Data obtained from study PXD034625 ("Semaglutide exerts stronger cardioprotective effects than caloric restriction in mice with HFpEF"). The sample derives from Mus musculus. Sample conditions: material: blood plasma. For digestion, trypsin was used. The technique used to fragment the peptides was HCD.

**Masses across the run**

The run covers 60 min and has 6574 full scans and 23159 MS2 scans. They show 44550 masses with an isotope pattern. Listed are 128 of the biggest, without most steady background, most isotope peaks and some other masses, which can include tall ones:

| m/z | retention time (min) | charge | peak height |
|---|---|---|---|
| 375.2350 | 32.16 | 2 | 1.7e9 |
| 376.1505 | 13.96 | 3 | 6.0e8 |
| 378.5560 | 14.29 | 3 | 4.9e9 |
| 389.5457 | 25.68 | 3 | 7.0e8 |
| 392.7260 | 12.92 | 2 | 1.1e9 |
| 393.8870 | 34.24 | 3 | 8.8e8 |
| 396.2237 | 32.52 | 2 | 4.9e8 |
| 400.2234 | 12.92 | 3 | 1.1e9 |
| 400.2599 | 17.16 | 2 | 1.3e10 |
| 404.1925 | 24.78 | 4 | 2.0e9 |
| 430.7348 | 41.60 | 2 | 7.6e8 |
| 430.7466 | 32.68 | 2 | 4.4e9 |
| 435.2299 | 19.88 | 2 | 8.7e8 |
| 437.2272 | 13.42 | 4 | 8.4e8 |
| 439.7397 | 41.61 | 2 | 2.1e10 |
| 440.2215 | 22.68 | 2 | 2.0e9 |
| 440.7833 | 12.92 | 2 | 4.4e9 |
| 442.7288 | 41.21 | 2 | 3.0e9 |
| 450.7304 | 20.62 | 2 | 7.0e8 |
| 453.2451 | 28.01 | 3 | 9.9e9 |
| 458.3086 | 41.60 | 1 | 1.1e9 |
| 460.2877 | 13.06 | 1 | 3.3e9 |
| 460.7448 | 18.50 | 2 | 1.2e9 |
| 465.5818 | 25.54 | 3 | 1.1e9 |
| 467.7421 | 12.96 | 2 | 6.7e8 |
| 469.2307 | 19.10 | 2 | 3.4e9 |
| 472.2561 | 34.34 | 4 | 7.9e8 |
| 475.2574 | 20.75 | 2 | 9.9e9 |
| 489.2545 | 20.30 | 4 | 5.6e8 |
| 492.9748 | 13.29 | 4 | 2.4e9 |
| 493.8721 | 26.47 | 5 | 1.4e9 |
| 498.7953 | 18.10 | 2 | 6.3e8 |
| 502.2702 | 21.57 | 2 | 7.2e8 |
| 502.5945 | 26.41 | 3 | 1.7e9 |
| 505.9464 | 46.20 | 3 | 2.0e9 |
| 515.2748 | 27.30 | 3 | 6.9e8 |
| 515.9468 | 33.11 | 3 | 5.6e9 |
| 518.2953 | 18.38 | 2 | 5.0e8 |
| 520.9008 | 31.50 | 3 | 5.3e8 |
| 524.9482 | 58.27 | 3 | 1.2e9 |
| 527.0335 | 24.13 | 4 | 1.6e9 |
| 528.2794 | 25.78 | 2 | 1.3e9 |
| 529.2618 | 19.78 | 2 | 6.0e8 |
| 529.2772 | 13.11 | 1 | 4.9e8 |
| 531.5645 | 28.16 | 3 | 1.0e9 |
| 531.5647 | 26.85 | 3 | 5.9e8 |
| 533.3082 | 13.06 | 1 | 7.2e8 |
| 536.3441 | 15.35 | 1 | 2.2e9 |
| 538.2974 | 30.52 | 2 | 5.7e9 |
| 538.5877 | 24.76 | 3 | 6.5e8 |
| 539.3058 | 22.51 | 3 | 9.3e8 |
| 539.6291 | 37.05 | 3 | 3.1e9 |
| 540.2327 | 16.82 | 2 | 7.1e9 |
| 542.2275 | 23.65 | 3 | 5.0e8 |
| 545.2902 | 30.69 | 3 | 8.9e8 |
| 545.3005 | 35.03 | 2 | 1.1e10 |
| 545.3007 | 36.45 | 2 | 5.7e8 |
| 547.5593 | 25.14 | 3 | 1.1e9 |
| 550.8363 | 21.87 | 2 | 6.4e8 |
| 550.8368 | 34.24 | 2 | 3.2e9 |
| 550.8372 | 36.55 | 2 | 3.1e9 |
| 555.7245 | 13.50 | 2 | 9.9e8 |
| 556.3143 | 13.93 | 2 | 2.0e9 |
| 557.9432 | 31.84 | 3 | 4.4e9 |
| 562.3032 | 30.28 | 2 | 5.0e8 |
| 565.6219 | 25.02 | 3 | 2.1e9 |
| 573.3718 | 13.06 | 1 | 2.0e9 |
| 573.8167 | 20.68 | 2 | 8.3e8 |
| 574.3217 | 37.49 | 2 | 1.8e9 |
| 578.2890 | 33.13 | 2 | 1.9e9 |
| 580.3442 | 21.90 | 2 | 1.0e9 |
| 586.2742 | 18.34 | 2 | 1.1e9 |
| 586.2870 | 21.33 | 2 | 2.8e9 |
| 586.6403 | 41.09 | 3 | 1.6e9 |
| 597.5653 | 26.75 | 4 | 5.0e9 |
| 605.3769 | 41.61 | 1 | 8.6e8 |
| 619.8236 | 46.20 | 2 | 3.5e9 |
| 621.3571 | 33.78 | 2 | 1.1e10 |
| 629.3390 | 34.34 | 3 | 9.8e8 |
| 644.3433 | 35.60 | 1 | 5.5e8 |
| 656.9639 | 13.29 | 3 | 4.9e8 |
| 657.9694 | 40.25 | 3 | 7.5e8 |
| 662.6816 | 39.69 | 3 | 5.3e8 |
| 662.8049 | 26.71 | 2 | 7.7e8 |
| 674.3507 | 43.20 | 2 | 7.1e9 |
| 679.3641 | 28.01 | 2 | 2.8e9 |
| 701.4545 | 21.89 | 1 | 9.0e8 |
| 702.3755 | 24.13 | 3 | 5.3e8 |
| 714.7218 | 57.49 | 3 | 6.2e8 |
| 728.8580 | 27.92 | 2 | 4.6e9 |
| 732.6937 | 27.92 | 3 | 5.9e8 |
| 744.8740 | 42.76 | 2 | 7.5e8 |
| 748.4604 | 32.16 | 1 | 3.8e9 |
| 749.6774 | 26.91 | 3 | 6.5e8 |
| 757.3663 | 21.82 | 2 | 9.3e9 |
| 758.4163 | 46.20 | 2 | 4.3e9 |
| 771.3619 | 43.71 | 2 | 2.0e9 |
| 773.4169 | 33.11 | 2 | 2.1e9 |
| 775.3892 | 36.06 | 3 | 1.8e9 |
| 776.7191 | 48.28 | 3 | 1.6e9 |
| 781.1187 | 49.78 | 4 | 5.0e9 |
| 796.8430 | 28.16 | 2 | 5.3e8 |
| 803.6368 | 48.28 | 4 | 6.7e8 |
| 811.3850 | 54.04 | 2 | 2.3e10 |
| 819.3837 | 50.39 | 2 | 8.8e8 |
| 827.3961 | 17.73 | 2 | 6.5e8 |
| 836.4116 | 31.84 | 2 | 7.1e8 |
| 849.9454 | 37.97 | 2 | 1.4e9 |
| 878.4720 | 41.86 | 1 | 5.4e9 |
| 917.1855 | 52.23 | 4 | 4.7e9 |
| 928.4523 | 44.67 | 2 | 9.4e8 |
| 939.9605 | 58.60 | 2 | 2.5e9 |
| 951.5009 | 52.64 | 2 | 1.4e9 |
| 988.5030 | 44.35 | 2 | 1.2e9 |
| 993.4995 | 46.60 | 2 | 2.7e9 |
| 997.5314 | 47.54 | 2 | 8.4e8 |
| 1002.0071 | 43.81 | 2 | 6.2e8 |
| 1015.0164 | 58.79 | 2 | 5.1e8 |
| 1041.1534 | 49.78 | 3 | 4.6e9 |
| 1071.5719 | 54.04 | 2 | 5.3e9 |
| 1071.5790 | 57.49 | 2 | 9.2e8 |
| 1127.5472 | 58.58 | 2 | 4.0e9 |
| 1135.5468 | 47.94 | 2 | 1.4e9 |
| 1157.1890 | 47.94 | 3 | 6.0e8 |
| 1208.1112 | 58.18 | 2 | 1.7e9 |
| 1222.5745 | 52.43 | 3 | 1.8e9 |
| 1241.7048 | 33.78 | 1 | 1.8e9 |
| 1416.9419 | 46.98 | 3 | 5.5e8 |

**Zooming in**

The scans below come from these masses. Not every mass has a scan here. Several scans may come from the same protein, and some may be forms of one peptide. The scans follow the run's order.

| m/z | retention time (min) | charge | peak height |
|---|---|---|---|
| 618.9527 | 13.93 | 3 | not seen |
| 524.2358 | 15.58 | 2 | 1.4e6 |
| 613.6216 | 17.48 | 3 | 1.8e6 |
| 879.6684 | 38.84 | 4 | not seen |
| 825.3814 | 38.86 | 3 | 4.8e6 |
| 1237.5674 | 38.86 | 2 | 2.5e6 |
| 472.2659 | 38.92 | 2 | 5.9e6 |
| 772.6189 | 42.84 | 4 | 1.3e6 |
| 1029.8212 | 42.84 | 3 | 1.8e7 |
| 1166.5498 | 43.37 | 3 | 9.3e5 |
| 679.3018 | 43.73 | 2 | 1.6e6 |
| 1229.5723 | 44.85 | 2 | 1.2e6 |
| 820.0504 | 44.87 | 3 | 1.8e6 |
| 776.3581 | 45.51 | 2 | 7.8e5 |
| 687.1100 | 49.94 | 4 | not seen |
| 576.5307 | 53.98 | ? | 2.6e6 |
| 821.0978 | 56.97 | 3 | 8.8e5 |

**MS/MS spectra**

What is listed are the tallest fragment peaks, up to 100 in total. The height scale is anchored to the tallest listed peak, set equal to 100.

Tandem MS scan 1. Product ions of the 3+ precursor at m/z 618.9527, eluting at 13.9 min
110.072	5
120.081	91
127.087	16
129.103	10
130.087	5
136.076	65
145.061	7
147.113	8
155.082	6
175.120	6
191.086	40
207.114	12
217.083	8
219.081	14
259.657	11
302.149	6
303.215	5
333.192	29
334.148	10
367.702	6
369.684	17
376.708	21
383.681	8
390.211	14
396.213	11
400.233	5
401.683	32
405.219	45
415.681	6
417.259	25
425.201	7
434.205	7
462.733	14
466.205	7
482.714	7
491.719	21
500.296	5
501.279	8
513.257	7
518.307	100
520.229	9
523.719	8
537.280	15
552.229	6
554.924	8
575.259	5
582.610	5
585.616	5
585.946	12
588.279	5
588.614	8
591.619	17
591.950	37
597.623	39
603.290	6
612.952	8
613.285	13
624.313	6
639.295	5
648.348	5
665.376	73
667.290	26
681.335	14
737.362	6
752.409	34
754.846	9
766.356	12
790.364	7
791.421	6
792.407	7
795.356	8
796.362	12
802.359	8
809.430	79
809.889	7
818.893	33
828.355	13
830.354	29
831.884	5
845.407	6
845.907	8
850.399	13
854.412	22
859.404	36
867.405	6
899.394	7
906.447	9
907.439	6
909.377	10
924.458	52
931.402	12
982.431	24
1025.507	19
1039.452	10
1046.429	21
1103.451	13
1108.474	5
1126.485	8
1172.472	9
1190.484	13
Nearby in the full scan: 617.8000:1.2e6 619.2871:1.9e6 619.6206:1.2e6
Labelled peaks: y1 +K 147.113, y2 +R 303.215, y3 +N 417.259, y4 +T 518.307, y4^2+ 259.657, y5 +F 665.376, y5^2+ 333.192, y6 +S 752.409, y6^2+ 376.708, y7 +G 809.430, y7^2+ 405.219, y8 +D 924.458, y8^2+ 462.733, y9 +T 1025.507, y9^2+ 513.257, y12^2+ +REY 737.362, y13^2+ +Y 818.893, y14^2+ +A 854.412, b2 +M(ox)A 219.081, b5 +YRE 667.290, b5^2+ 334.148, b6 +Y 830.354, b6^2+ 415.681, b7 +T 931.402, b7^2+ 466.205, b8 +D 1046.429, b8^2+ 523.719, b9 +G 1103.451, b9^2+ 552.229, b10 +S 1190.484, y1-H2O 129.103, y1-NH3 130.087, y3-NH3 400.233, y4-H2O 500.296, y4-NH3 501.279, y5-NH3 648.348, y6-H2O^2+ 367.702, y7-H2O 791.421, y7-NH3 792.407, y7-H2O^2+ 396.213, y8-H2O 906.447, y8-NH3 907.439, y13-H2O^2+ 809.889, y14-H2O^2+ 845.407, y14-NH3^2+ 845.907, b2-CH4SO 155.082, b5-CH4SO 603.290, b6-CH4SO 766.356, b7-CH4SO 867.405, b8-CH4SO 982.431, b9-CH4SO 1039.452, b10-CH4SO 1126.485, b10-H2O 1172.472, a2 191.086, a5 639.295, a6 802.359, parent-CH4SO^3+ 597.623, parent-H2O^3+ 612.952, parent-NH3^3+ 613.285, int GS 145.061, int TD 217.083, imm. F 120.081, imm. Y 136.076
Potential peptides:
#1 M(ox)AYREYTDGSFTNRK, probability 0.99
From: Ceruloplasmin (Cp, Q61147)

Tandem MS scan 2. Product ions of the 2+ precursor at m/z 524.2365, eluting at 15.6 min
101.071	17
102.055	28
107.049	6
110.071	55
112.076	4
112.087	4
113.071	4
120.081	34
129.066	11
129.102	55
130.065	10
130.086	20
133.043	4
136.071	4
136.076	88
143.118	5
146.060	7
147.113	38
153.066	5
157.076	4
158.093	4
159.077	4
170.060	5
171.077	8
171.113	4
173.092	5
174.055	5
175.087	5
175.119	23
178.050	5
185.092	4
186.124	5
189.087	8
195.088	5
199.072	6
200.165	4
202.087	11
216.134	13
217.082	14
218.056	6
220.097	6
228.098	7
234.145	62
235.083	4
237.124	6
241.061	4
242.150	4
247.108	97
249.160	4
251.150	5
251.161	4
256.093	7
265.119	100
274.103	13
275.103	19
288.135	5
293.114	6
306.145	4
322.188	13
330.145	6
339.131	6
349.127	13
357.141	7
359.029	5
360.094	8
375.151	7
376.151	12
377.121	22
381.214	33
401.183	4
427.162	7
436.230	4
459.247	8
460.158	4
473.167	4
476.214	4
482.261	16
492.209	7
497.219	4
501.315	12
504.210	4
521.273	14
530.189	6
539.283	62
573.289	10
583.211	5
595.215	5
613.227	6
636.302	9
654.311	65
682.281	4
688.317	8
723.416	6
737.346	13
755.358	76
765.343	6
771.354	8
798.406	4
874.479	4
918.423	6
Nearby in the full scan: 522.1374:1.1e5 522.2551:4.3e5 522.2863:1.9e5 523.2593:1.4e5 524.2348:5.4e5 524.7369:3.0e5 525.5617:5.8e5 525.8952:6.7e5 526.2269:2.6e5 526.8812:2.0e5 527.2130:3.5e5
Labelled peaks: y1 +K 147.113, y2 +S 234.145, y3 +F 381.214, y4 +T 482.261, y5 +G 539.283, y6 +D 654.311, y7 +T 755.358, y8 +Y 918.423, b2 +EY 293.114, y1-H2O 129.102, y1-NH3 130.086, y2-H2O 216.134, y5-H2O 521.273, y6-H2O 636.302, y7-H2O 737.346, b2-H2O 275.103, b3-H2O 376.151, a1 102.055, a2 265.119, int GT 159.077, int TD-CO 189.087, int TD-H2O 199.072, int TD 217.082, int TDG-H2O 256.093, int TDG 274.103, int GTF-H2O 288.135, int GTF 306.145, int TDGT 375.151, imm. F 120.081, imm. Y 136.076
Potential peptides:
#1 EYTDGTFSK, probability 0.99
From: Ceruloplasmin (Cp, Q61147)

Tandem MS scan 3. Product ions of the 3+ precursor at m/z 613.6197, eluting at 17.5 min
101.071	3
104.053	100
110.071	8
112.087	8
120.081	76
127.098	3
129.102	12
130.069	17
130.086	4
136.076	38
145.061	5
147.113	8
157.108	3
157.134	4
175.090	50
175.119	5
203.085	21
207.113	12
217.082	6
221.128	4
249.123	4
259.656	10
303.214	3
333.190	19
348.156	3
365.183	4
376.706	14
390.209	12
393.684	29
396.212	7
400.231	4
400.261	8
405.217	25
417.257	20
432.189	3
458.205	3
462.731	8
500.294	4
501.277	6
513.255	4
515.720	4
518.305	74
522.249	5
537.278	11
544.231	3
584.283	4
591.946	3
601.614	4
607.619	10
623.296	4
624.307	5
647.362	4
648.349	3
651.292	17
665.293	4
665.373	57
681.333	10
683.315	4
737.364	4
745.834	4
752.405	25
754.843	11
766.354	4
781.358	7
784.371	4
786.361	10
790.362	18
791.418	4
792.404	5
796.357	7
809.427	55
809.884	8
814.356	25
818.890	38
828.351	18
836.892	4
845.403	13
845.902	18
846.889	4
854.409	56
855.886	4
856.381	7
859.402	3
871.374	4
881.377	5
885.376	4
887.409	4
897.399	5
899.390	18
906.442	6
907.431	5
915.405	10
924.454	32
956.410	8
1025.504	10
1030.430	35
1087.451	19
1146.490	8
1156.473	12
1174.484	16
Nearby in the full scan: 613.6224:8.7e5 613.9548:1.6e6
Relative to scan 1, the neutral mass is about 16.00 Da lighter. Shared peaks include scan 1's y7^2+, y8, y8^2+, y9, y9^2+, y12^2+, y13^2+ and y14^2+. Shifted by that mass, divided by the ion's charge: that scan's b2 to 203.085, b5 to 651.292, b6 to 814.356, b7 to 915.405, b7^2+ to 458.205.
Labelled peaks: y1 +K 147.113, y2 +R 303.214, y3 +N 417.257, y4 +T 518.305, y4^2+ 259.656, y5 +F 665.373, y5^2+ 333.190, y6 +S 752.405, y6^2+ 376.706, y7 +G 809.427, y7^2+ 405.217, y8 +D 924.454, y8^2+ 462.731, y9 +T 1025.504, y9^2+ 513.255, y12^2+ +REY 737.364, y13^2+ +Y 818.890, y14^2+ +A 854.409, b2 +MA 203.085, b4 +YR 522.249, b5 +E 651.292, b6 +Y 814.356, b7 +T 915.405, b7^2+ 458.205, b8 +D 1030.430, b8^2+ 515.720, b9 +G 1087.451, b9^2+ 544.231, b10 +S 1174.484, y1-H2O 129.102, y1-NH3 130.086, y3-NH3 400.231, y4-H2O 500.294, y4-NH3 501.277, y5-H2O 647.362, y5-NH3 648.349, y7-H2O 791.418, y7-NH3 792.404, y7-H2O^2+ 396.212, y8-H2O 906.442, y8-NH3 907.431, y13-H2O^2+ 809.884, y14-H2O^2+ 845.403, y14-NH3^2+ 845.902, b7-H2O 897.399, b10-H2O 1156.473, a2 175.090, a5 623.296, a6 786.361, a7 887.409, a10 1146.490, parent-H2O^3+ 607.619, int GS 145.061, int TD 217.082, int FT-CO 221.128, int FT 249.123, imm. M 104.053, imm. R-NH3 112.087, imm. F 120.081, imm. Y 136.076
Potential peptides:
#1 MAYREYTDGSFTNRK, probability 0.99
From: Ceruloplasmin (Cp, Q61147)

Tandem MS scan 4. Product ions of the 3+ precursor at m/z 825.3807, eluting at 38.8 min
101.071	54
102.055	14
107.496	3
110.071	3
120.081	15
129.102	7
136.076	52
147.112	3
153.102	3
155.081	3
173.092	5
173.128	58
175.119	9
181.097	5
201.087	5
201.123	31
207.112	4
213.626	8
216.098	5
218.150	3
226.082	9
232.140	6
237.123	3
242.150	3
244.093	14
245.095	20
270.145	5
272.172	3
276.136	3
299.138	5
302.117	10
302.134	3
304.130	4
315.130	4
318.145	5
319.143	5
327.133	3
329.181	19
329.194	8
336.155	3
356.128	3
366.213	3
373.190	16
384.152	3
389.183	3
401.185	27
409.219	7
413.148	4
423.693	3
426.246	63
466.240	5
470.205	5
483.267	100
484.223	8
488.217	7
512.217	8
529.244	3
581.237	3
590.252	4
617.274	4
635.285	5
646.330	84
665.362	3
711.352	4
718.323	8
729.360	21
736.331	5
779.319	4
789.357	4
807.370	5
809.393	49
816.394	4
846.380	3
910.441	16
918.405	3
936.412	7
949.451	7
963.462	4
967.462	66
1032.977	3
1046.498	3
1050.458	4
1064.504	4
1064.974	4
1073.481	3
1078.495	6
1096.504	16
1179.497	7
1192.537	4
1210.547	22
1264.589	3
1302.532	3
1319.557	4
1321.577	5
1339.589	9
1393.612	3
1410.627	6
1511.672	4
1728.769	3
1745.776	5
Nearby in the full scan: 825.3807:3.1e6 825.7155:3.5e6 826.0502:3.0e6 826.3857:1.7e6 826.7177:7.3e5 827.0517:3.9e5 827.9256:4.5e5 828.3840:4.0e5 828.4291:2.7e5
Labelled peaks: y1 +R 175.119, y2 +G 232.140, y3 +P 329.194, y4 +P 426.246, y4^2+ 213.626, y5 +G 483.267, y6 +Y 646.330, y7 +Y 809.393, y8 +T 910.441, y9 +G 967.462, y10 +E 1096.504, y11 +N 1210.547, y12 +E 1339.589, y13 +A 1410.627, y14 +T 1511.672, y16 +SF 1745.776, y20^2+ 1073.481, b2 +SI 201.123, b3 +Q 329.181, b7 729.360, b8 +S 816.394, b9 +F 963.462, b10 +T 1064.504, b12 +AE 1264.589, y4-NH3 409.219, y5-NH3 466.240, y9-H2O 949.451, y10-H2O 1078.495, y11-H2O 1192.537, y12-H2O 1321.577, y13-NH3 1393.612, y20-NH3^2+ 1064.974, b7-CH4SO 665.362, b7-H2O 711.352, b10-H2O 1046.498, a2 173.128, int GP 155.081, int TA 173.092, int AE 201.087, int EN-CO 216.098, int EN-H2O 226.082, int IQ 242.150, int EN 244.093, int PM(ox) 245.095, int YY-CO 299.138, int PM(ox)G 302.117, int TAE 302.134, int M(ox)GV 304.130, int AEN 315.130, int YGP 318.145, int YY 327.133, int SFT 336.155, int YYG 384.152, int PM(ox)GV 401.185, int PM(ox)GVS 488.217, int PM(ox)GVSF 635.285, imm. Q 101.071, imm. E 102.055, imm. F 120.081, imm. Y 136.076
Potential peptides:
#1 SIQPM(ox)GVSFTAENEGTYYGPPGR, probability 0.85
#2 SIQP(ox)MGVSFTAENEGTYYGPPGR, probability 0.15
From: Ceruloplasmin (Cp, Q61147)

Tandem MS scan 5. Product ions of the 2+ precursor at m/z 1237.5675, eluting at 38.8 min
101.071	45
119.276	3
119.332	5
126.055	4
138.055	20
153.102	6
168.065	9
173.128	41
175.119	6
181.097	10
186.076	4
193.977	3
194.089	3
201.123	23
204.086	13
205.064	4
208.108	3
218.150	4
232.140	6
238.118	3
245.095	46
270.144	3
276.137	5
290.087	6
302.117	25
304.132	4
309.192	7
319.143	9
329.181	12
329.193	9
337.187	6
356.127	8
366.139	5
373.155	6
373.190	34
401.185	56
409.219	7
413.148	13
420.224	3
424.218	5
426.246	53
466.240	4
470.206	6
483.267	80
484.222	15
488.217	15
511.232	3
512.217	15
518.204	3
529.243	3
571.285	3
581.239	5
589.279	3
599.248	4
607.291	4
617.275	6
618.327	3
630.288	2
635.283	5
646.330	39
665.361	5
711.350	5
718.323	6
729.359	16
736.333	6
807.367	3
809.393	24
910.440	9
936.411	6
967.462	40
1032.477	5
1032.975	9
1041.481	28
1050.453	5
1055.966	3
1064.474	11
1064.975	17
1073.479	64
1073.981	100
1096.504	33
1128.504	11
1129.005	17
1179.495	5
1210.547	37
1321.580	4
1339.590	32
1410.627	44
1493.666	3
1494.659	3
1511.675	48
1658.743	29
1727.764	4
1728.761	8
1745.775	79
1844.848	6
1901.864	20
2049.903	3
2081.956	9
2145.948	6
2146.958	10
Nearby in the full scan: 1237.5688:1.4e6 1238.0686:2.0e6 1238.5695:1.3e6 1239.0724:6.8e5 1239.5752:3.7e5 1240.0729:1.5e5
Same neutral mass as scan 4, in a different charge state and at about the same time. The peaks in common include scan 4's y9, y10, y11, y12, y13, y14, y16 and y20^2+.
Labelled peaks: y1 +R 175.119, y2 +G 232.140, y3 +P 329.193, y4 +P 426.246, y5 +G 483.267, y6 +Y 646.330, y7 +Y 809.393, y8 +T 910.440, y9 +G 967.462, y10 +E 1096.504, y11 +N 1210.547, y12 +E 1339.590, y13 +A 1410.627, y14 +T 1511.675, y15 +F 1658.743, y16 +S 1745.775, y17 +V 1844.848, y18 +G 1901.864, y20^2+ +PM(ox) 1073.479, b2 +SI 201.123, b3 +Q 329.181, b6 +PM(ox)G 630.288, b7 +V 729.359, b20 2145.948, y4-NH3 409.219, y5-NH3 466.240, y12-H2O 1321.580, y14-H2O 1493.666, y14-NH3 1494.659, y16-H2O 1727.764, y16-NH3 1728.761, y20-CH4SO 2081.956, y20-CH4SO^2+ 1041.481, y20-H2O^2+ 1064.474, y20-NH3^2+ 1064.975, y21-H2O^2+ 1128.504, y21-NH3^2+ 1129.005, b7-CH4SO 665.361, b7-H2O 711.350, a2 173.128, int M(ox)G 205.064, int PM(ox) 245.095, int PM(ox)G 302.117, int M(ox)GV 304.132, int QPM(ox) 373.155, int PM(ox)GV 401.185, int PM(ox)GVS 488.217, int PM(ox)GVSF 635.283, imm. Q 101.071, y20^2+ iso1 1073.981, b20 iso1 2146.958
Potential peptides:
#1 SIQPM(ox)GVSFTAENEGTYYGPPGR, probability 0.70
#2 SIQP(ox)MGVSFTAENEGTYYGPPGR, probability 0.30
From: Ceruloplasmin (Cp, Q61147)

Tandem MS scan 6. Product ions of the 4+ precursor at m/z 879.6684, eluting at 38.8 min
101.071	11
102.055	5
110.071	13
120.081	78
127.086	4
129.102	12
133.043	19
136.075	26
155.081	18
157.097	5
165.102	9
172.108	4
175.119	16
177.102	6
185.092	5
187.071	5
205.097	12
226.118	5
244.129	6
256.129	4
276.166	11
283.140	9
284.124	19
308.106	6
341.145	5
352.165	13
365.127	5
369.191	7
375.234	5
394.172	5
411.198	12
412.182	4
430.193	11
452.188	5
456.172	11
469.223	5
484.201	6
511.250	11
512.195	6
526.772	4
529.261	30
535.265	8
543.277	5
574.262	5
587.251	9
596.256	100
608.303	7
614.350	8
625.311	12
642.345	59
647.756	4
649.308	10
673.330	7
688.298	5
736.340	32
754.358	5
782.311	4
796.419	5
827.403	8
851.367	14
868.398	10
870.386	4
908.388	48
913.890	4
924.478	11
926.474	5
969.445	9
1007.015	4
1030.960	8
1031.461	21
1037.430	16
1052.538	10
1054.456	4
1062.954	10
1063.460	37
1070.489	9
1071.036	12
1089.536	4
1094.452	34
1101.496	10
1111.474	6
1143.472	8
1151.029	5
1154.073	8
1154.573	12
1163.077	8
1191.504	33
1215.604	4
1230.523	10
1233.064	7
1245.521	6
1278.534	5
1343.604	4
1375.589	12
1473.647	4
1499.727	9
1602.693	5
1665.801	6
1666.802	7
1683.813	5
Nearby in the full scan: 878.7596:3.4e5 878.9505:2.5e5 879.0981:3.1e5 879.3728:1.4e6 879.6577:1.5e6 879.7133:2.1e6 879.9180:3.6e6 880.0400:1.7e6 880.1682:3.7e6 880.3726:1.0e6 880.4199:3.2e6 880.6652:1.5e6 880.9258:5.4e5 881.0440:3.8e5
Labelled peaks: y1 +R 175.119, y2 +T 276.166, y3 +V 375.234, y4 +C(cam) 535.265, y5 +N 649.308, y6 +S 736.340, y7 +D 851.367, y8 +G 908.388, y9 +E 1037.430, y10 +G 1094.452, y11 +P 1191.504, y11^2+ 596.256, y12 +S 1278.534, y13 +P 1375.589, y13^2+ 688.298, y17^2+ 913.890, y20^2+ +YVL 1101.496, y21^2+ +V 1151.029, b2 +AD 187.071, b4 +DK 430.193, b5 +V 529.261, b6 +L 642.345, b8 +PG 796.419, b9 +Q 924.478, b10 +Q 1052.538, b10^2+ 526.772, b11 +Y 1215.604, b11^2+ 608.303, b19^2+ 1071.036, b21^2+ +PS 1163.077, y11-H2O^2+ 587.251, b4-H2O 412.182, b5-H2O 511.250, b5-H2O^2+ 256.129, b21-H2O^2+ 1154.073, b21-NH3^2+ 1154.573, a6 614.350, int PG-CO 127.086, int PG 155.081, int PS-CO 157.097, int PS 185.092, int DK 244.129, int PGQ 283.140, int PGE 284.124, int NEP 341.145, int PGQQ 411.198, int HANE 452.188, int PGEGD 456.172, int PGQQY 574.262, int PGQQYV 673.330, imm. Q 101.071, imm. E 102.055, imm. H 110.071, imm. C(cam) 133.043, imm. Y 136.075
Potential peptides:
#1 ADDKVLPGQQYVYVLHANEPSPGEGDSNC(cam)VTR, probability 0.99
From: Ceruloplasmin (Cp, Q61147)
Likely co-fragmented peptide: FGFC(cam)PM(ox)AAHEEIC(cam)TTNEGVMYR, charge 3, m/z 879.37; its peaks: b2 205.097, b3 352.165, y3 469.223, b4 512.195, y5 625.311, y6 754.358, y7 868.398, y8 969.445, y9 1070.489, y10 1230.523, y11 1343.604

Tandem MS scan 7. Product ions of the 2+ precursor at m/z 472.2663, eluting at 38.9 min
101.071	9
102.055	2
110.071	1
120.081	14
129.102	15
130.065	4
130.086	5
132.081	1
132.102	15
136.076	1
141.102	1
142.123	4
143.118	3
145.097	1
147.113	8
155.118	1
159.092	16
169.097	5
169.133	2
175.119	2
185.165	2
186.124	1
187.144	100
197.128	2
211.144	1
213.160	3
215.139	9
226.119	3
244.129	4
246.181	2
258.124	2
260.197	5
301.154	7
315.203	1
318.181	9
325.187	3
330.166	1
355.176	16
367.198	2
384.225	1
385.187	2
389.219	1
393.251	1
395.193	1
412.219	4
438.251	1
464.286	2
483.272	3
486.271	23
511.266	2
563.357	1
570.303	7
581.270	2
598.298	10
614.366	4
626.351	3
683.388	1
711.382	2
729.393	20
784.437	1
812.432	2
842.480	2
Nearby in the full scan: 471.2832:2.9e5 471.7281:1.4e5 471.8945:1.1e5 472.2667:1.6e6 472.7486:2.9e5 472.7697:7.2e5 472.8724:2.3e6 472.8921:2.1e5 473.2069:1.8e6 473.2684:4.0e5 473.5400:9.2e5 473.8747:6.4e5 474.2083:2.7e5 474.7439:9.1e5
Labelled peaks: y1 +L 132.102, y2 +W 318.181, y3 +A 389.219, y4 +P 486.271, y5 +K 614.366, y6 +D 729.393, y7 +I 842.480, b2 +TI 215.139, b3 +D 330.166, b6 +KPA 626.351, b7 +W 812.432, y6-H2O 711.382, b2-H2O 197.128, a2 187.144, a7 784.437, int PA-CO 141.102, int PA 169.097, int DK 244.129, int AW 258.124, int PAW 355.176, int DKPA 412.219, int KPAW 483.272, imm. W 159.092
Potential peptides:
#1 TIDKPAWL, probability 0.99
From: Ceruloplasmin (Cp, Q61147)

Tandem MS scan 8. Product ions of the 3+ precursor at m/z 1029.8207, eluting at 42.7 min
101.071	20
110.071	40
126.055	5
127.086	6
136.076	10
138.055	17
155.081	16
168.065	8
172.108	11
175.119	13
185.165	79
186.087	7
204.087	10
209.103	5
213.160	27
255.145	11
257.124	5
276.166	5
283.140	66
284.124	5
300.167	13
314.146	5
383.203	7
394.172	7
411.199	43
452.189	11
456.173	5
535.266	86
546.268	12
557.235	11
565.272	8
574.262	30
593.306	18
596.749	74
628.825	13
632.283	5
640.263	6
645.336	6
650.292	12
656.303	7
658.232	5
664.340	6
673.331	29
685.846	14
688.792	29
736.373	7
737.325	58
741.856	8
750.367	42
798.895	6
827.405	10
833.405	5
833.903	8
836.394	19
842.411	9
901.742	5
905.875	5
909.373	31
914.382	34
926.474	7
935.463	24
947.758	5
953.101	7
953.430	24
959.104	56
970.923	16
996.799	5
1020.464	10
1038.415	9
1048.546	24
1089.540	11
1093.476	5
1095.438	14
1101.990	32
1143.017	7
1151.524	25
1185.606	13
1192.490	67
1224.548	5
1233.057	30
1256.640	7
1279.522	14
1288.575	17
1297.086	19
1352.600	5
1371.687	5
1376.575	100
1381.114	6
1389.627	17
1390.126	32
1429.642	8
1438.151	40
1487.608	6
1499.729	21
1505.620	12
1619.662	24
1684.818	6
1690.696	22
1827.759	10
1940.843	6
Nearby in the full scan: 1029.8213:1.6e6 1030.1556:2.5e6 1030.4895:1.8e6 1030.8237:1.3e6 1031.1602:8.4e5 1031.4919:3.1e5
Against scan 6, the neutral mass is about 428.20 Da lighter. Recurring here: that scan's y1, y2 and y4.
Labelled peaks: y1 +R 175.119, y2 +T 276.166, y4 +C(cam)V 535.266, y5 +N(deam) 650.292, y6 +S 737.325, y8 +GD 909.373, y9 +E 1038.415, y10 +G 1095.438, y11 +P 1192.490, y11^2+ 596.749, y12 +S 1279.522, y12^2+ 640.263, y13 +P 1376.575, y13^2+ 688.792, y14 +E 1505.620, y15 +N 1619.662, y16 +A 1690.696, y17 +H 1827.759, y17^2+ 914.382, y18 +L 1940.843, y18^2+ 970.923, y19^2+ +V 1020.464, y20^2+ +Y 1101.990, y21^2+ +V 1151.524, y22^2+ +Y 1233.057, y23^2+ +Q 1297.086, y25^2+ +GQ 1389.627, y26^2+ +P 1438.151, y26^3+ 959.104, y27^3+ +L 996.799, b2 +VL 213.160, b9 1048.546, y5-H2O 632.283, y14-H2O 1487.608, y17-NH3^2+ 905.875, y20-NH3^2+ 1093.476, y21-NH3^2+ 1143.017, y22-NH3^2+ 1224.548, y23-NH3^2+ 1288.575, y24-NH3^2+ 1352.600, y25-NH3^2+ 1381.114, y26-NH3^2+ 1429.642, a2 185.165, int PG-CO 127.086, int PG 155.081, int GQ 186.087, int HA 209.103, int QQ 257.124, int PGQ 283.140, int PGE 284.124, int GQQ 314.146, int PGQQ 411.199, int HANE 452.189, int PGEGD 456.173, int PGQQY 574.262, int PGQQYV 673.331, imm. Q 101.071, imm. H 110.071, imm. Y 136.076, y25^2+ iso1 1390.126
Potential peptides:
#1 VLPGQQYVYVLHANEPSPGEGDSN(deam)C(cam)VTR, probability 0.99
From: Ceruloplasmin (Cp, Q61147)

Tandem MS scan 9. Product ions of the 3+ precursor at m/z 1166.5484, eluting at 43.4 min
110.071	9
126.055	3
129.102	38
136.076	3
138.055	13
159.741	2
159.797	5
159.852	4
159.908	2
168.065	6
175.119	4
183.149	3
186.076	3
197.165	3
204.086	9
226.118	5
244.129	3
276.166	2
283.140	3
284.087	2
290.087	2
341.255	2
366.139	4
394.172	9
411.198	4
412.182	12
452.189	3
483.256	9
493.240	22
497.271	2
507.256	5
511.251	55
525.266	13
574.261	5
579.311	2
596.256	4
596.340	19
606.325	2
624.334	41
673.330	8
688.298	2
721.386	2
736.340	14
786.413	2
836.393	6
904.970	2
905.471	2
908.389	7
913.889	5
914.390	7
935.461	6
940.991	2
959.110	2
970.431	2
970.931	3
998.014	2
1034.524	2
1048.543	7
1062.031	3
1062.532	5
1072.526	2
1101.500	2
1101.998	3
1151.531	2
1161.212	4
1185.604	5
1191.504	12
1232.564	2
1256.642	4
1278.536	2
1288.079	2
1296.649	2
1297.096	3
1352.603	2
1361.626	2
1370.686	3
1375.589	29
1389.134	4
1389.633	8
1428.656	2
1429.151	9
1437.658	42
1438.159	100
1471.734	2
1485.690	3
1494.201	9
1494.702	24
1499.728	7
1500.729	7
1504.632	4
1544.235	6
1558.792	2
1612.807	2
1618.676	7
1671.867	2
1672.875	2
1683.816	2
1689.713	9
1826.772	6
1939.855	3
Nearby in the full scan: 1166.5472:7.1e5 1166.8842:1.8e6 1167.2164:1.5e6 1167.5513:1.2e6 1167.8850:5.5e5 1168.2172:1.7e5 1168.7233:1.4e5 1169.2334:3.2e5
Labelled peaks: y1 +R 175.119, y2 +T 276.166, y6 736.340, y8 +GD 908.389, y11 +PGE 1191.504, y11^2+ 596.256, y12 +S 1278.536, y13 +P 1375.589, y13^2+ 688.298, y14 +E 1504.632, y15 +N 1618.676, y16 +A 1689.713, y17 +H 1826.772, y17^2+ 913.889, y18 +L 1939.855, y18^2+ 970.431, y20^2+ +YV 1101.500, y22^2+ +YV 1232.564, y25^2+ +GQQ 1389.134, y26^2+ +P 1437.658, y27^2+ +L 1494.201, b3 +AD(-h2o)D 284.087, b4 +K 412.182, b5 +V 511.251, b6 +L 624.334, b7 +P 721.386, b10 +GQQ 1034.524, b12 +YV 1296.649, b14 +YV 1558.792, b15 +L 1671.867, b16^2+ +H 904.970, b19^2+ +ANE 1062.031, y23-NH3^2+ 1288.079, y26-H2O^2+ 1428.656, y26-NH3^2+ 1429.151, y27-NH3^2+ 1485.690, b4-H2O 394.172, b5-H2O 493.240, b6-H2O 606.325, a5 483.256, a6 596.340, int DK 244.129, int PGQ 283.140, int KVL 341.255, int PGQQ 411.198, int HANE 452.189, int PGQQY 574.261, int PGQQYV 673.330, imm. H 110.071, imm. Y 136.076, b16^2+ iso1 905.471, y17^2+ iso1 914.390, y18^2+ iso1 970.931, b19^2+ iso1 1062.532, y20^2+ iso1 1101.998, y25^2+ iso1 1389.633, y26^2+ iso1 1438.159, y27^2+ iso1 1494.702, b15 iso1 1672.875
Potential peptides:
#1 AD(-h2o)DKVLPGQQYVYVLHANEPSPGEGDSNC(cam)VTR, probability 0.45
#2 ADD(-h2o)KVLPGQQYVYVLHANEPSPGEGDSNC(cam)VTR, probability 0.45
From: Ceruloplasmin (Cp, Q61147)

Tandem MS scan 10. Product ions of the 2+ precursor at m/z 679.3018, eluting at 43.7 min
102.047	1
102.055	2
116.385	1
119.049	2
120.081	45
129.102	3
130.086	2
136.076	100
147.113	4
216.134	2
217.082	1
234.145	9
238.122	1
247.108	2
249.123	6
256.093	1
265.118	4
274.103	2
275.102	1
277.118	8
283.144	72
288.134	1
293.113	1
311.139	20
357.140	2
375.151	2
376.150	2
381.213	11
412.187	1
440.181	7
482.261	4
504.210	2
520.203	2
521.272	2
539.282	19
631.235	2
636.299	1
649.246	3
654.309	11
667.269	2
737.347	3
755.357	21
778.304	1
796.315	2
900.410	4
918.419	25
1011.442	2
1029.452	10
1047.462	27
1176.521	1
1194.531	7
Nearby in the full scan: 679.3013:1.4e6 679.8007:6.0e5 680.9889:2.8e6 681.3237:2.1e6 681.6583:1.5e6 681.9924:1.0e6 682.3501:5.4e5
Relative to scan 2, this peptide measures about 310.13 Da heavier. Recurring here: that scan's y1, y2, y3, y4, y5, y6, y7 and y8.
Labelled peaks: y1 +K 147.113, y2 +S 234.145, y3 +F 381.213, y4 +T 482.261, y5 +G 539.282, y6 +D 654.309, y7 +T 755.357, y8 +Y 918.419, y9 +E 1047.462, y10 +F 1194.531, b2 +YF 311.139, b3 +E 440.181, y1-H2O 129.102, y1-NH3 130.086, y2-H2O 216.134, y5-H2O 521.272, y6-H2O 636.299, y7-H2O 737.347, y8-H2O 900.410, y9-H2O 1029.452, y10-H2O 1176.521, a2 283.144, a3 412.187, int TD 217.082, int YT-H2O 247.108, int TF 249.123, int TDG-H2O 256.093, int YT 265.118, int TDG 274.103, int EY-H2O 275.102, int FE 277.118, int EY 293.113, int TDGT 375.151, imm. E 102.055, imm. F 120.081, imm. Y 136.076
Potential peptides:
#1 YFEYTDGTFSK, probability 0.99
From: Ceruloplasmin (Cp, Q61147)

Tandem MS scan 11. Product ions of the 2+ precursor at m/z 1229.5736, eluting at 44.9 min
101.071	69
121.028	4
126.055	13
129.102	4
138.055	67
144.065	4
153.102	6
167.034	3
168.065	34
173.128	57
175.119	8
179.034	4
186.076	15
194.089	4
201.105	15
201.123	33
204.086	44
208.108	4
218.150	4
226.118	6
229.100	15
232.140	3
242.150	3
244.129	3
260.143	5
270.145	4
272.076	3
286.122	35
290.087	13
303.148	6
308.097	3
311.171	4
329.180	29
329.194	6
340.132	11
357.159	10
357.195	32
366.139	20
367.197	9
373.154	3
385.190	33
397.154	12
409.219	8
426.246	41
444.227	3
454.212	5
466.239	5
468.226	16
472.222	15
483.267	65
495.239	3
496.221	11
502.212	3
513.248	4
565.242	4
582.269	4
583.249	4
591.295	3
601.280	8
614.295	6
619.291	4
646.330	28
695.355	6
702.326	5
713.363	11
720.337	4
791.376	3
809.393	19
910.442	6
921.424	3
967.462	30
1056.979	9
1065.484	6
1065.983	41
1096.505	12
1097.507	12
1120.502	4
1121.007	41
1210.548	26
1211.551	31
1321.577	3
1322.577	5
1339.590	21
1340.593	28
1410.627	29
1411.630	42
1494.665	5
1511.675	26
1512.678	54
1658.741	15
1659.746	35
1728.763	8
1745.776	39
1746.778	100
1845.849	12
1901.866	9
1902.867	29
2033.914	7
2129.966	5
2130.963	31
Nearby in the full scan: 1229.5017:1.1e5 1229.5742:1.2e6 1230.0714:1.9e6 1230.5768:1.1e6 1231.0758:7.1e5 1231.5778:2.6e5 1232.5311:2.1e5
Compared with scan 4, this peptide measures about 15.99 Da lighter. Recurring here: that scan's y8, y9, y10, y11, y12, y13, y14 and y16. Moved by the same mass, divided by the ion's charge: that scan's b7 to 713.363, y20^2+ to 1065.484.
Labelled peaks: y1 +R 175.119, y2 +G 232.140, y3 +P 329.194, y4 +P 426.246, y5 +G 483.267, y6 +Y 646.330, y7 +Y 809.393, y8 +T 910.442, y9 +G 967.462, y10 +E 1096.505, y11 +N 1210.548, y12 +E 1339.590, y13 +A 1410.627, y14 +T 1511.675, y15 +F 1658.741, y16 +S 1745.776, y18 +GV 1901.866, y20^2+ +PM 1065.484, b2 +SI 201.123, b3 +Q 329.180, b6 +PMG 614.295, b7 +V 713.363, y4-NH3 409.219, y5-NH3 466.239, y12-H2O 1321.577, y16-NH3 1728.763, y20-NH3^2+ 1056.979, y21-H2O^2+ 1120.502, y21-NH3^2+ 1121.007, b3-H2O 311.171, b7-H2O 695.355, a2 173.128, int GVS-H2O 226.118, int GVS 244.129, int PMG 286.122, int QPM 357.159, int PMGV 385.190, int PMGVS 472.222, int PMGVSF 619.291, imm. Q 101.071, y10 iso1 1097.507, y11 iso1 1211.551, y12 iso1 1340.593, y13 iso1 1411.630
Potential peptides:
#1 SIQPMGVSFTAENEGTYYGPPGR, probability 0.99
From: Ceruloplasmin (Cp, Q61147)

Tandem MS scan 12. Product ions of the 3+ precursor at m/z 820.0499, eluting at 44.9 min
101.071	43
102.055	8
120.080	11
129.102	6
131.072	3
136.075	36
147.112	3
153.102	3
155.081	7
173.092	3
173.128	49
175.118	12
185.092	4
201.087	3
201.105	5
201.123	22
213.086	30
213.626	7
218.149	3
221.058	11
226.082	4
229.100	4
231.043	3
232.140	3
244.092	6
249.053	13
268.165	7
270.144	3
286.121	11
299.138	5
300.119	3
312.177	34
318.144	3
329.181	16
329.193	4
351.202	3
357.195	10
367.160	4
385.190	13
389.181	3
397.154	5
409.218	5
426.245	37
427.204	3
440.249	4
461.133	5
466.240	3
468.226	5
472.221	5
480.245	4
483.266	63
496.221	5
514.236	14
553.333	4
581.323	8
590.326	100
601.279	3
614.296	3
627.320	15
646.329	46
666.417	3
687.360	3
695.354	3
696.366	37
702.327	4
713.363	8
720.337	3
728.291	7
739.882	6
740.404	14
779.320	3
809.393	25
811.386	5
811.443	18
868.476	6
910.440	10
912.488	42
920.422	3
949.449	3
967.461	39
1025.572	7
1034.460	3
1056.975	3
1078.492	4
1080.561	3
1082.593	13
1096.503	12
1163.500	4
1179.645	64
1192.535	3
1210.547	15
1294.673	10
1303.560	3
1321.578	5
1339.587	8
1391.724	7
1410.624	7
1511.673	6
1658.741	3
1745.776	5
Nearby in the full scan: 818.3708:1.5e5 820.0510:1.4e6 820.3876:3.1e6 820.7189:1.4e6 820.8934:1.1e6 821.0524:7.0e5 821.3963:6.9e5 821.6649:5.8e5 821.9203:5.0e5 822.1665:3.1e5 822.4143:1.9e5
The same neutral mass as scan 11, in a different charge state and at about the same time. Shared peaks include that scan's y9, y10, y11, y12, y13, y14, y15 and y16.
Labelled peaks: y1 +R 175.118, y2 +G 232.140, y3 +P 329.193, y4 +P 426.245, y4^2+ 213.626, y5 +G 483.266, y6 +Y 646.329, y7 +Y 809.393, y8 +T 910.440, y9 +G 967.461, y10 +E 1096.503, y11 +N 1210.547, y12 +E 1339.587, y13 +A 1410.624, y14 +T 1511.673, y15 +F 1658.741, y16 +S 1745.776, b2 +SI 201.123, b3 +Q 329.181, b6 +PMG 614.296, b7 +V 713.363, y4-NH3 409.218, y5-NH3 466.240, y9-H2O 949.449, y10-H2O 1078.492, y11-H2O 1192.535, y12-H2O 1321.578, y20-NH3^2+ 1056.975, b7-H2O 695.354, a2 173.128, int GP 155.081, int TA 173.092, int AE 201.087, int PM-CO 201.105, int EN-H2O 226.082, int PM 229.100, int EN 244.092, int PMG 286.121, int YGP 318.144, int PMGV 385.190, int PMGVS 472.221, imm. Q 101.071, imm. E 102.055, imm. F 120.080, imm. Y 136.075
Potential peptides:
#1 SIQPMGVSFTAENEGTYYGPPGR, probability 0.99
From: Ceruloplasmin (Cp, Q61147)

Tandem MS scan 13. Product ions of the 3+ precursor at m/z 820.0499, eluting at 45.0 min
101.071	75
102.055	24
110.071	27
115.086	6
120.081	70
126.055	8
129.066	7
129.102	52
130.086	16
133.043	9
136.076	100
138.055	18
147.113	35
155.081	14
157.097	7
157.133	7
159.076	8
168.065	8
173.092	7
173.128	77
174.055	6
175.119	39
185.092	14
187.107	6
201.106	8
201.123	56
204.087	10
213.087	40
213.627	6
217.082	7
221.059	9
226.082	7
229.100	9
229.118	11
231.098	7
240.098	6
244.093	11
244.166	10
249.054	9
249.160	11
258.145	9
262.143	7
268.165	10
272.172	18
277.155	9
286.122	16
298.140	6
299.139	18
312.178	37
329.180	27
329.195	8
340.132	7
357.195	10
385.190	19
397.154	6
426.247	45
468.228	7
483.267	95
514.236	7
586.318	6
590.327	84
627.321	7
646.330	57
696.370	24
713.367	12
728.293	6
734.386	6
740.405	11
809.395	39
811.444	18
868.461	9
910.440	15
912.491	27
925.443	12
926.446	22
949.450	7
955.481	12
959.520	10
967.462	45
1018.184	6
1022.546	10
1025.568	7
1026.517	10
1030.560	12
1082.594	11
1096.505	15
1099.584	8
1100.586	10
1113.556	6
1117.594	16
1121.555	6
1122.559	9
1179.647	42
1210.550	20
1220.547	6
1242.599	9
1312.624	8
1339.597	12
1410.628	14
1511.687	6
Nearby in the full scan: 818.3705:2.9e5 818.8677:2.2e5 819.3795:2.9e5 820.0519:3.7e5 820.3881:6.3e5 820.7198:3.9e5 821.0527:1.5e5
The same precursor as scan 12 and at about the same time. Recurring here: scan 12's y7, y8, y9, y10, y11, y12, y13 and y14.
Labelled peaks: y1 +R 175.119, y3 +PG 329.195, y4 +P 426.247, y4^2+ 213.627, y5 +G 483.267, y6 +Y 646.330, y7 +Y 809.395, y8 +T 910.440, y9 +G 967.462, y10 +E 1096.505, y11 +N 1210.550, y12 +E 1339.597, y13 +A 1410.628, y14 +T 1511.687, b2 +SI 201.123, b3 +Q 329.180, b7 713.367, y9-H2O 949.450, a2 173.128, int GV-CO 129.102, int GP 155.081, int GV 157.097, int GT 159.076, int TA 173.092, int VS 187.107, int PM-CO 201.106, int EN-H2O 226.082, int PM 229.100, int EN 244.093, int PMG 286.122, int PMGV 385.190, imm. Q 101.071, imm. E 102.055, imm. F 120.081, imm. Y 136.076
Potential peptides:
#1 SIQPMGVSFTAENEGTYYGPPGR, probability 0.99
From: Ceruloplasmin (Cp, Q61147)

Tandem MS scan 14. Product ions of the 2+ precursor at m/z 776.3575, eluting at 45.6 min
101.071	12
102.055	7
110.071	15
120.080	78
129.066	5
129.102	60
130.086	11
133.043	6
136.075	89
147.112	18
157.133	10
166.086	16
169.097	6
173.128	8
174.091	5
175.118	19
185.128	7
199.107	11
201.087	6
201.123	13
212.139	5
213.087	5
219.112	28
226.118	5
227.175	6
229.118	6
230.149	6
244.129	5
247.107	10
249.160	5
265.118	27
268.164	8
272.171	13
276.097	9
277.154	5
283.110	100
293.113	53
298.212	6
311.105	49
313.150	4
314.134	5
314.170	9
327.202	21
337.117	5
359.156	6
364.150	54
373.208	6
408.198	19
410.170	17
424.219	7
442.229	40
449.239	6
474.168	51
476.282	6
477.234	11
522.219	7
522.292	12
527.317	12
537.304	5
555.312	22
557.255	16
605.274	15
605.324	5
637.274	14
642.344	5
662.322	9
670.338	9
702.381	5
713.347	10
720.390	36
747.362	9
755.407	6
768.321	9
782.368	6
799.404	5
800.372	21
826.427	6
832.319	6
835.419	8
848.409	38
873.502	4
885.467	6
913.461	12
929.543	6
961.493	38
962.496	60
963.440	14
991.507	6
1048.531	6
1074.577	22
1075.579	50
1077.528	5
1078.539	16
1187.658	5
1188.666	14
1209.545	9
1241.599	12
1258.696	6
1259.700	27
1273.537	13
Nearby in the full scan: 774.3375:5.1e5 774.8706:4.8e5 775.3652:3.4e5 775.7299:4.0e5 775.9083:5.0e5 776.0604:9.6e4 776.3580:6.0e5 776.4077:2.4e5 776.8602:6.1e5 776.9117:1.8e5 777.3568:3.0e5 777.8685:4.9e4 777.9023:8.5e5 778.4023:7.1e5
Labelled peaks: y1 +F 166.086, y4 +KDI 522.292, y6 +PT 720.390, y7 +D 835.419, y9 +GV 991.507, y10 +S 1078.539, y11 +Y 1241.599, b2 +M(ox)Y 311.105, b3 +Y 474.168, b7 832.319, b11 1273.537, b11^2+ 637.274, y5-H2O 605.324, y6-H2O 702.381, b2-CH4SO 247.107, b3-CH4SO 410.170, b7-CH4SO 768.321, b11-CH4SO 1209.545, a2 283.110, int SGV-H2O 226.118, int SGV 244.129, int DPT 314.134, int PTK 327.202, int SGVD 359.156, int DPTK 442.229, int PTKDI 555.312, imm. F 120.080, imm. Y 136.075
Potential peptides:
#1 M(ox)YYSGVDPTKDIF, probability 0.99
From: Ceruloplasmin (Cp, Q61147)

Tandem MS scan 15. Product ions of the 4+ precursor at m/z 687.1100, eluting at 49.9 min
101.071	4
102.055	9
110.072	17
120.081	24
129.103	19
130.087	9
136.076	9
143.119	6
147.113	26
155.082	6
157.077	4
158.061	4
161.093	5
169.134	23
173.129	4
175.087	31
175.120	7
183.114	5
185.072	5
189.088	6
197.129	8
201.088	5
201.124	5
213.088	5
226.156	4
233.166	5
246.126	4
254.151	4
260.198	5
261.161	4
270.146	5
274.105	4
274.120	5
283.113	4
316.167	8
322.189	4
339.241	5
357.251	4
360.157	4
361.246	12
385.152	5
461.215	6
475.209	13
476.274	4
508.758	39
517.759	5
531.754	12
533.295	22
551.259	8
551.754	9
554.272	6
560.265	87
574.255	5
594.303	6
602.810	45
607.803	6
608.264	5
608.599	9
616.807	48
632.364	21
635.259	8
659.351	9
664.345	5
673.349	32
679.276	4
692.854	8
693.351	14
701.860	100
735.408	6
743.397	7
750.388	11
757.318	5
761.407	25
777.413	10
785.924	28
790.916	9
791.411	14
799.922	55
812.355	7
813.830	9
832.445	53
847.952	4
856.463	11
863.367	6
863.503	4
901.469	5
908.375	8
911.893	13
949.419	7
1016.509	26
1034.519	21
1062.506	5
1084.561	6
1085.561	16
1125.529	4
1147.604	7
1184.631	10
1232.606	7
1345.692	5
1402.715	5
Labelled peaks: y1 +K 147.113, y2 +I 260.198, y3 +T 361.246, y4 +D 476.274, y5 +G 533.295, y6 +V 632.364, y7 +E 761.407, y8 +A 832.445, y9 +W(ox) 1034.519, y9^2+ 517.759, y10 +I 1147.604, b5 554.272, b7 +EE 812.355, b8 +H 949.419, b8^2+ 475.209, b9 +L 1062.506, b9^2+ 531.754, b10^2+ +G 560.265, b11 +I 1232.606, b11^2+ 616.807, b12 +L 1345.692, b12^2+ 673.349, b13 +G 1402.715, b13^2+ 701.860, b14^2+ +P 750.388, b15^2+ +V 799.922, b16^2+ +I 856.463, y1-H2O 129.103, y1-NH3 130.087, y7-H2O 743.397, y9-H2O 1016.509, y9-H2O^2+ 508.758, b10-H2O^2+ 551.259, b10-NH3^2+ 551.754, b11-H2O^2+ 607.803, b12-H2O^2+ 664.345, b13-H2O^2+ 692.854, b13-NH3^2+ 693.351, b15-H2O^2+ 790.916, b15-NH3^2+ 791.411, b16-NH3^2+ 847.952, a1 101.071, int GP 155.082, int PV-CO 169.134, int PV 197.129, int AE 201.088, int PD 213.088, int W(ox)A-CO 246.126, int GPV 254.151, int GDT 274.105, int W(ox)A 274.120, int IW(ox) 316.167, imm. E 102.055, imm. H 110.072
Potential peptides:
#1 QRGPDEEHLGILGPVIW(ox)AEVGDTIK, probability 0.90
From: Ceruloplasmin (Cp, Q61147)

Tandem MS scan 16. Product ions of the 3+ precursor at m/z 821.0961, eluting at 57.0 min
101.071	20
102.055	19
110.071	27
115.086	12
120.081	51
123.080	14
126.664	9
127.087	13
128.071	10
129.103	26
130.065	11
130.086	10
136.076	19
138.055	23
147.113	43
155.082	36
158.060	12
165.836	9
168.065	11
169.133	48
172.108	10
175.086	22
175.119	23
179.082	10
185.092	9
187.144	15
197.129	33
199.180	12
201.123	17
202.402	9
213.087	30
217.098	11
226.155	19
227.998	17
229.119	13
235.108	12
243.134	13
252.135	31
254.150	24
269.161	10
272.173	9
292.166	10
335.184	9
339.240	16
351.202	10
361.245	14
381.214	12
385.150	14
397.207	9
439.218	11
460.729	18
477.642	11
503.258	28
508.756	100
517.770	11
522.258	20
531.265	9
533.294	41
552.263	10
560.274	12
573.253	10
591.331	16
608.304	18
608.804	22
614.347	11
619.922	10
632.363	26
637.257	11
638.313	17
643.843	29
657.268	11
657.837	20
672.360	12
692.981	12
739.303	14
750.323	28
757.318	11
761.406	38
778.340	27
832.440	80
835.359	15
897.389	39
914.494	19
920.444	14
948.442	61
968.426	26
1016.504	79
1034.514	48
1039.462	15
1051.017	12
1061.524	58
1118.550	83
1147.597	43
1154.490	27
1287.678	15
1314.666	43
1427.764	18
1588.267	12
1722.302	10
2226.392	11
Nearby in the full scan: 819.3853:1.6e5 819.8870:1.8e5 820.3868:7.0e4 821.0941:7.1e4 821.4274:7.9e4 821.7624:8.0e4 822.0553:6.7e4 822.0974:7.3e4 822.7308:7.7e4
Relative to scan 15, this peptide measures about 284.14 Da lighter. The peaks in common include that scan's y1, y3, y5, y6, y7, y8, y9 and y10. Moved by the same mass, divided by the ion's charge: that scan's b11 to 948.442 (b9 here), b12 to 1061.524 (b10 here), b12^2+ to 531.265 (b10^2+ here), b13 to 1118.550 (b11 here), b14^2+ to 608.304 (b12^2+ here).
Labelled peaks: y1 +K 147.113, y3 +TI 361.245, y5 +GD 533.294, y6 +V 632.363, y7 +E 761.406, y8 +A 832.440, y9 +W(ox) 1034.514, y10 +I 1147.597, y12^2+ +PV 672.360, b2 +GP 155.082, b7 778.340, b8 +G 835.359, b9 +I 948.442, b10 +L 1061.524, b10^2+ 531.265, b11 +G 1118.550, b12^2+ +P 608.304, b13 +V 1314.666, b13^2+ 657.837, b14 +I 1427.764, b20^2+ 1051.017, y1-H2O 129.103, y1-NH3 130.086, y6-H2O 614.347, y9-H2O 1016.504, y9-H2O^2+ 508.756, b10-H2O^2+ 522.258, a2 127.087, a9 920.444, int PV-CO 169.133, int PD-CO 185.092, int PV 197.129, int EV-CO 201.123, int PD 213.087, int EV 229.119, int GPV 254.150, imm. E 102.055, imm. H 110.071, b12^2+ iso1 608.804
Potential peptides:
#1 GPDEEHLGILGPVIW(ox)AEVGDTIK, probability 0.90
From: Ceruloplasmin (Cp, Q61147)

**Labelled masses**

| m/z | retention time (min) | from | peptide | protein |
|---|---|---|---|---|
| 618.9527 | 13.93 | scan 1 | M(ox)AYREYTDGSFTNRK | Cp |
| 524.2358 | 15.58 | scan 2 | EYTDGTFSK | Cp |
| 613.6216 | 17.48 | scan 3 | MAYREYTDGSFTNRK | Cp |
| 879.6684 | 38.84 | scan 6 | ADDKVLPGQQYVYVLHANEPSPGEGDSNC(cam)VTR | Cp |
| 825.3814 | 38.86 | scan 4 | SIQPM(ox)GVSFTAENEGTYYGPPGR (site uncertain) | Cp |
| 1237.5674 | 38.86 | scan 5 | SIQPM(ox)GVSFTAENEGTYYGPPGR (site uncertain) | Cp |
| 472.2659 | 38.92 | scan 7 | TIDKPAWL | Cp |
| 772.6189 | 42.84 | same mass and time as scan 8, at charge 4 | VLPGQQYVYVLHANEPSPGEGDSN(deam)C(cam)VTR | Cp |
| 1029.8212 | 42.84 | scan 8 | VLPGQQYVYVLHANEPSPGEGDSN(deam)C(cam)VTR | Cp |
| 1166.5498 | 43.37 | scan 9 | AD(-h2o)DKVLPGQQYVYVLHANEPSPGEGDSNC(cam)VTR (site uncertain) | Cp |
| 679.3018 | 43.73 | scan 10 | YFEYTDGTFSK | Cp |
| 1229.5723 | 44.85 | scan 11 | SIQPMGVSFTAENEGTYYGPPGR | Cp |
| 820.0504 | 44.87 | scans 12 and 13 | SIQPMGVSFTAENEGTYYGPPGR | Cp |
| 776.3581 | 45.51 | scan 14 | M(ox)YYSGVDPTKDIF | Cp |
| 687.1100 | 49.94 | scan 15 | QRGPDEEHLGILGPVIW(ox)AEVGDTIK | Cp |
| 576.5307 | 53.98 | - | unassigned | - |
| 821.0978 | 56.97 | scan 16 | GPDEEHLGILGPVIW(ox)AEVGDTIK | Cp |

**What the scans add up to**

- Scans 1, 2, 3, 4, 5, 6, 7, 8, 9, 10, 11, 12, 13, 14, 15 and 16: 10 peptides of Ceruloplasmin (Cp, Q61147). These scans cover residues 72-90, 145-176, 422-461, 473-495 and 533-545 of its 1061 residues.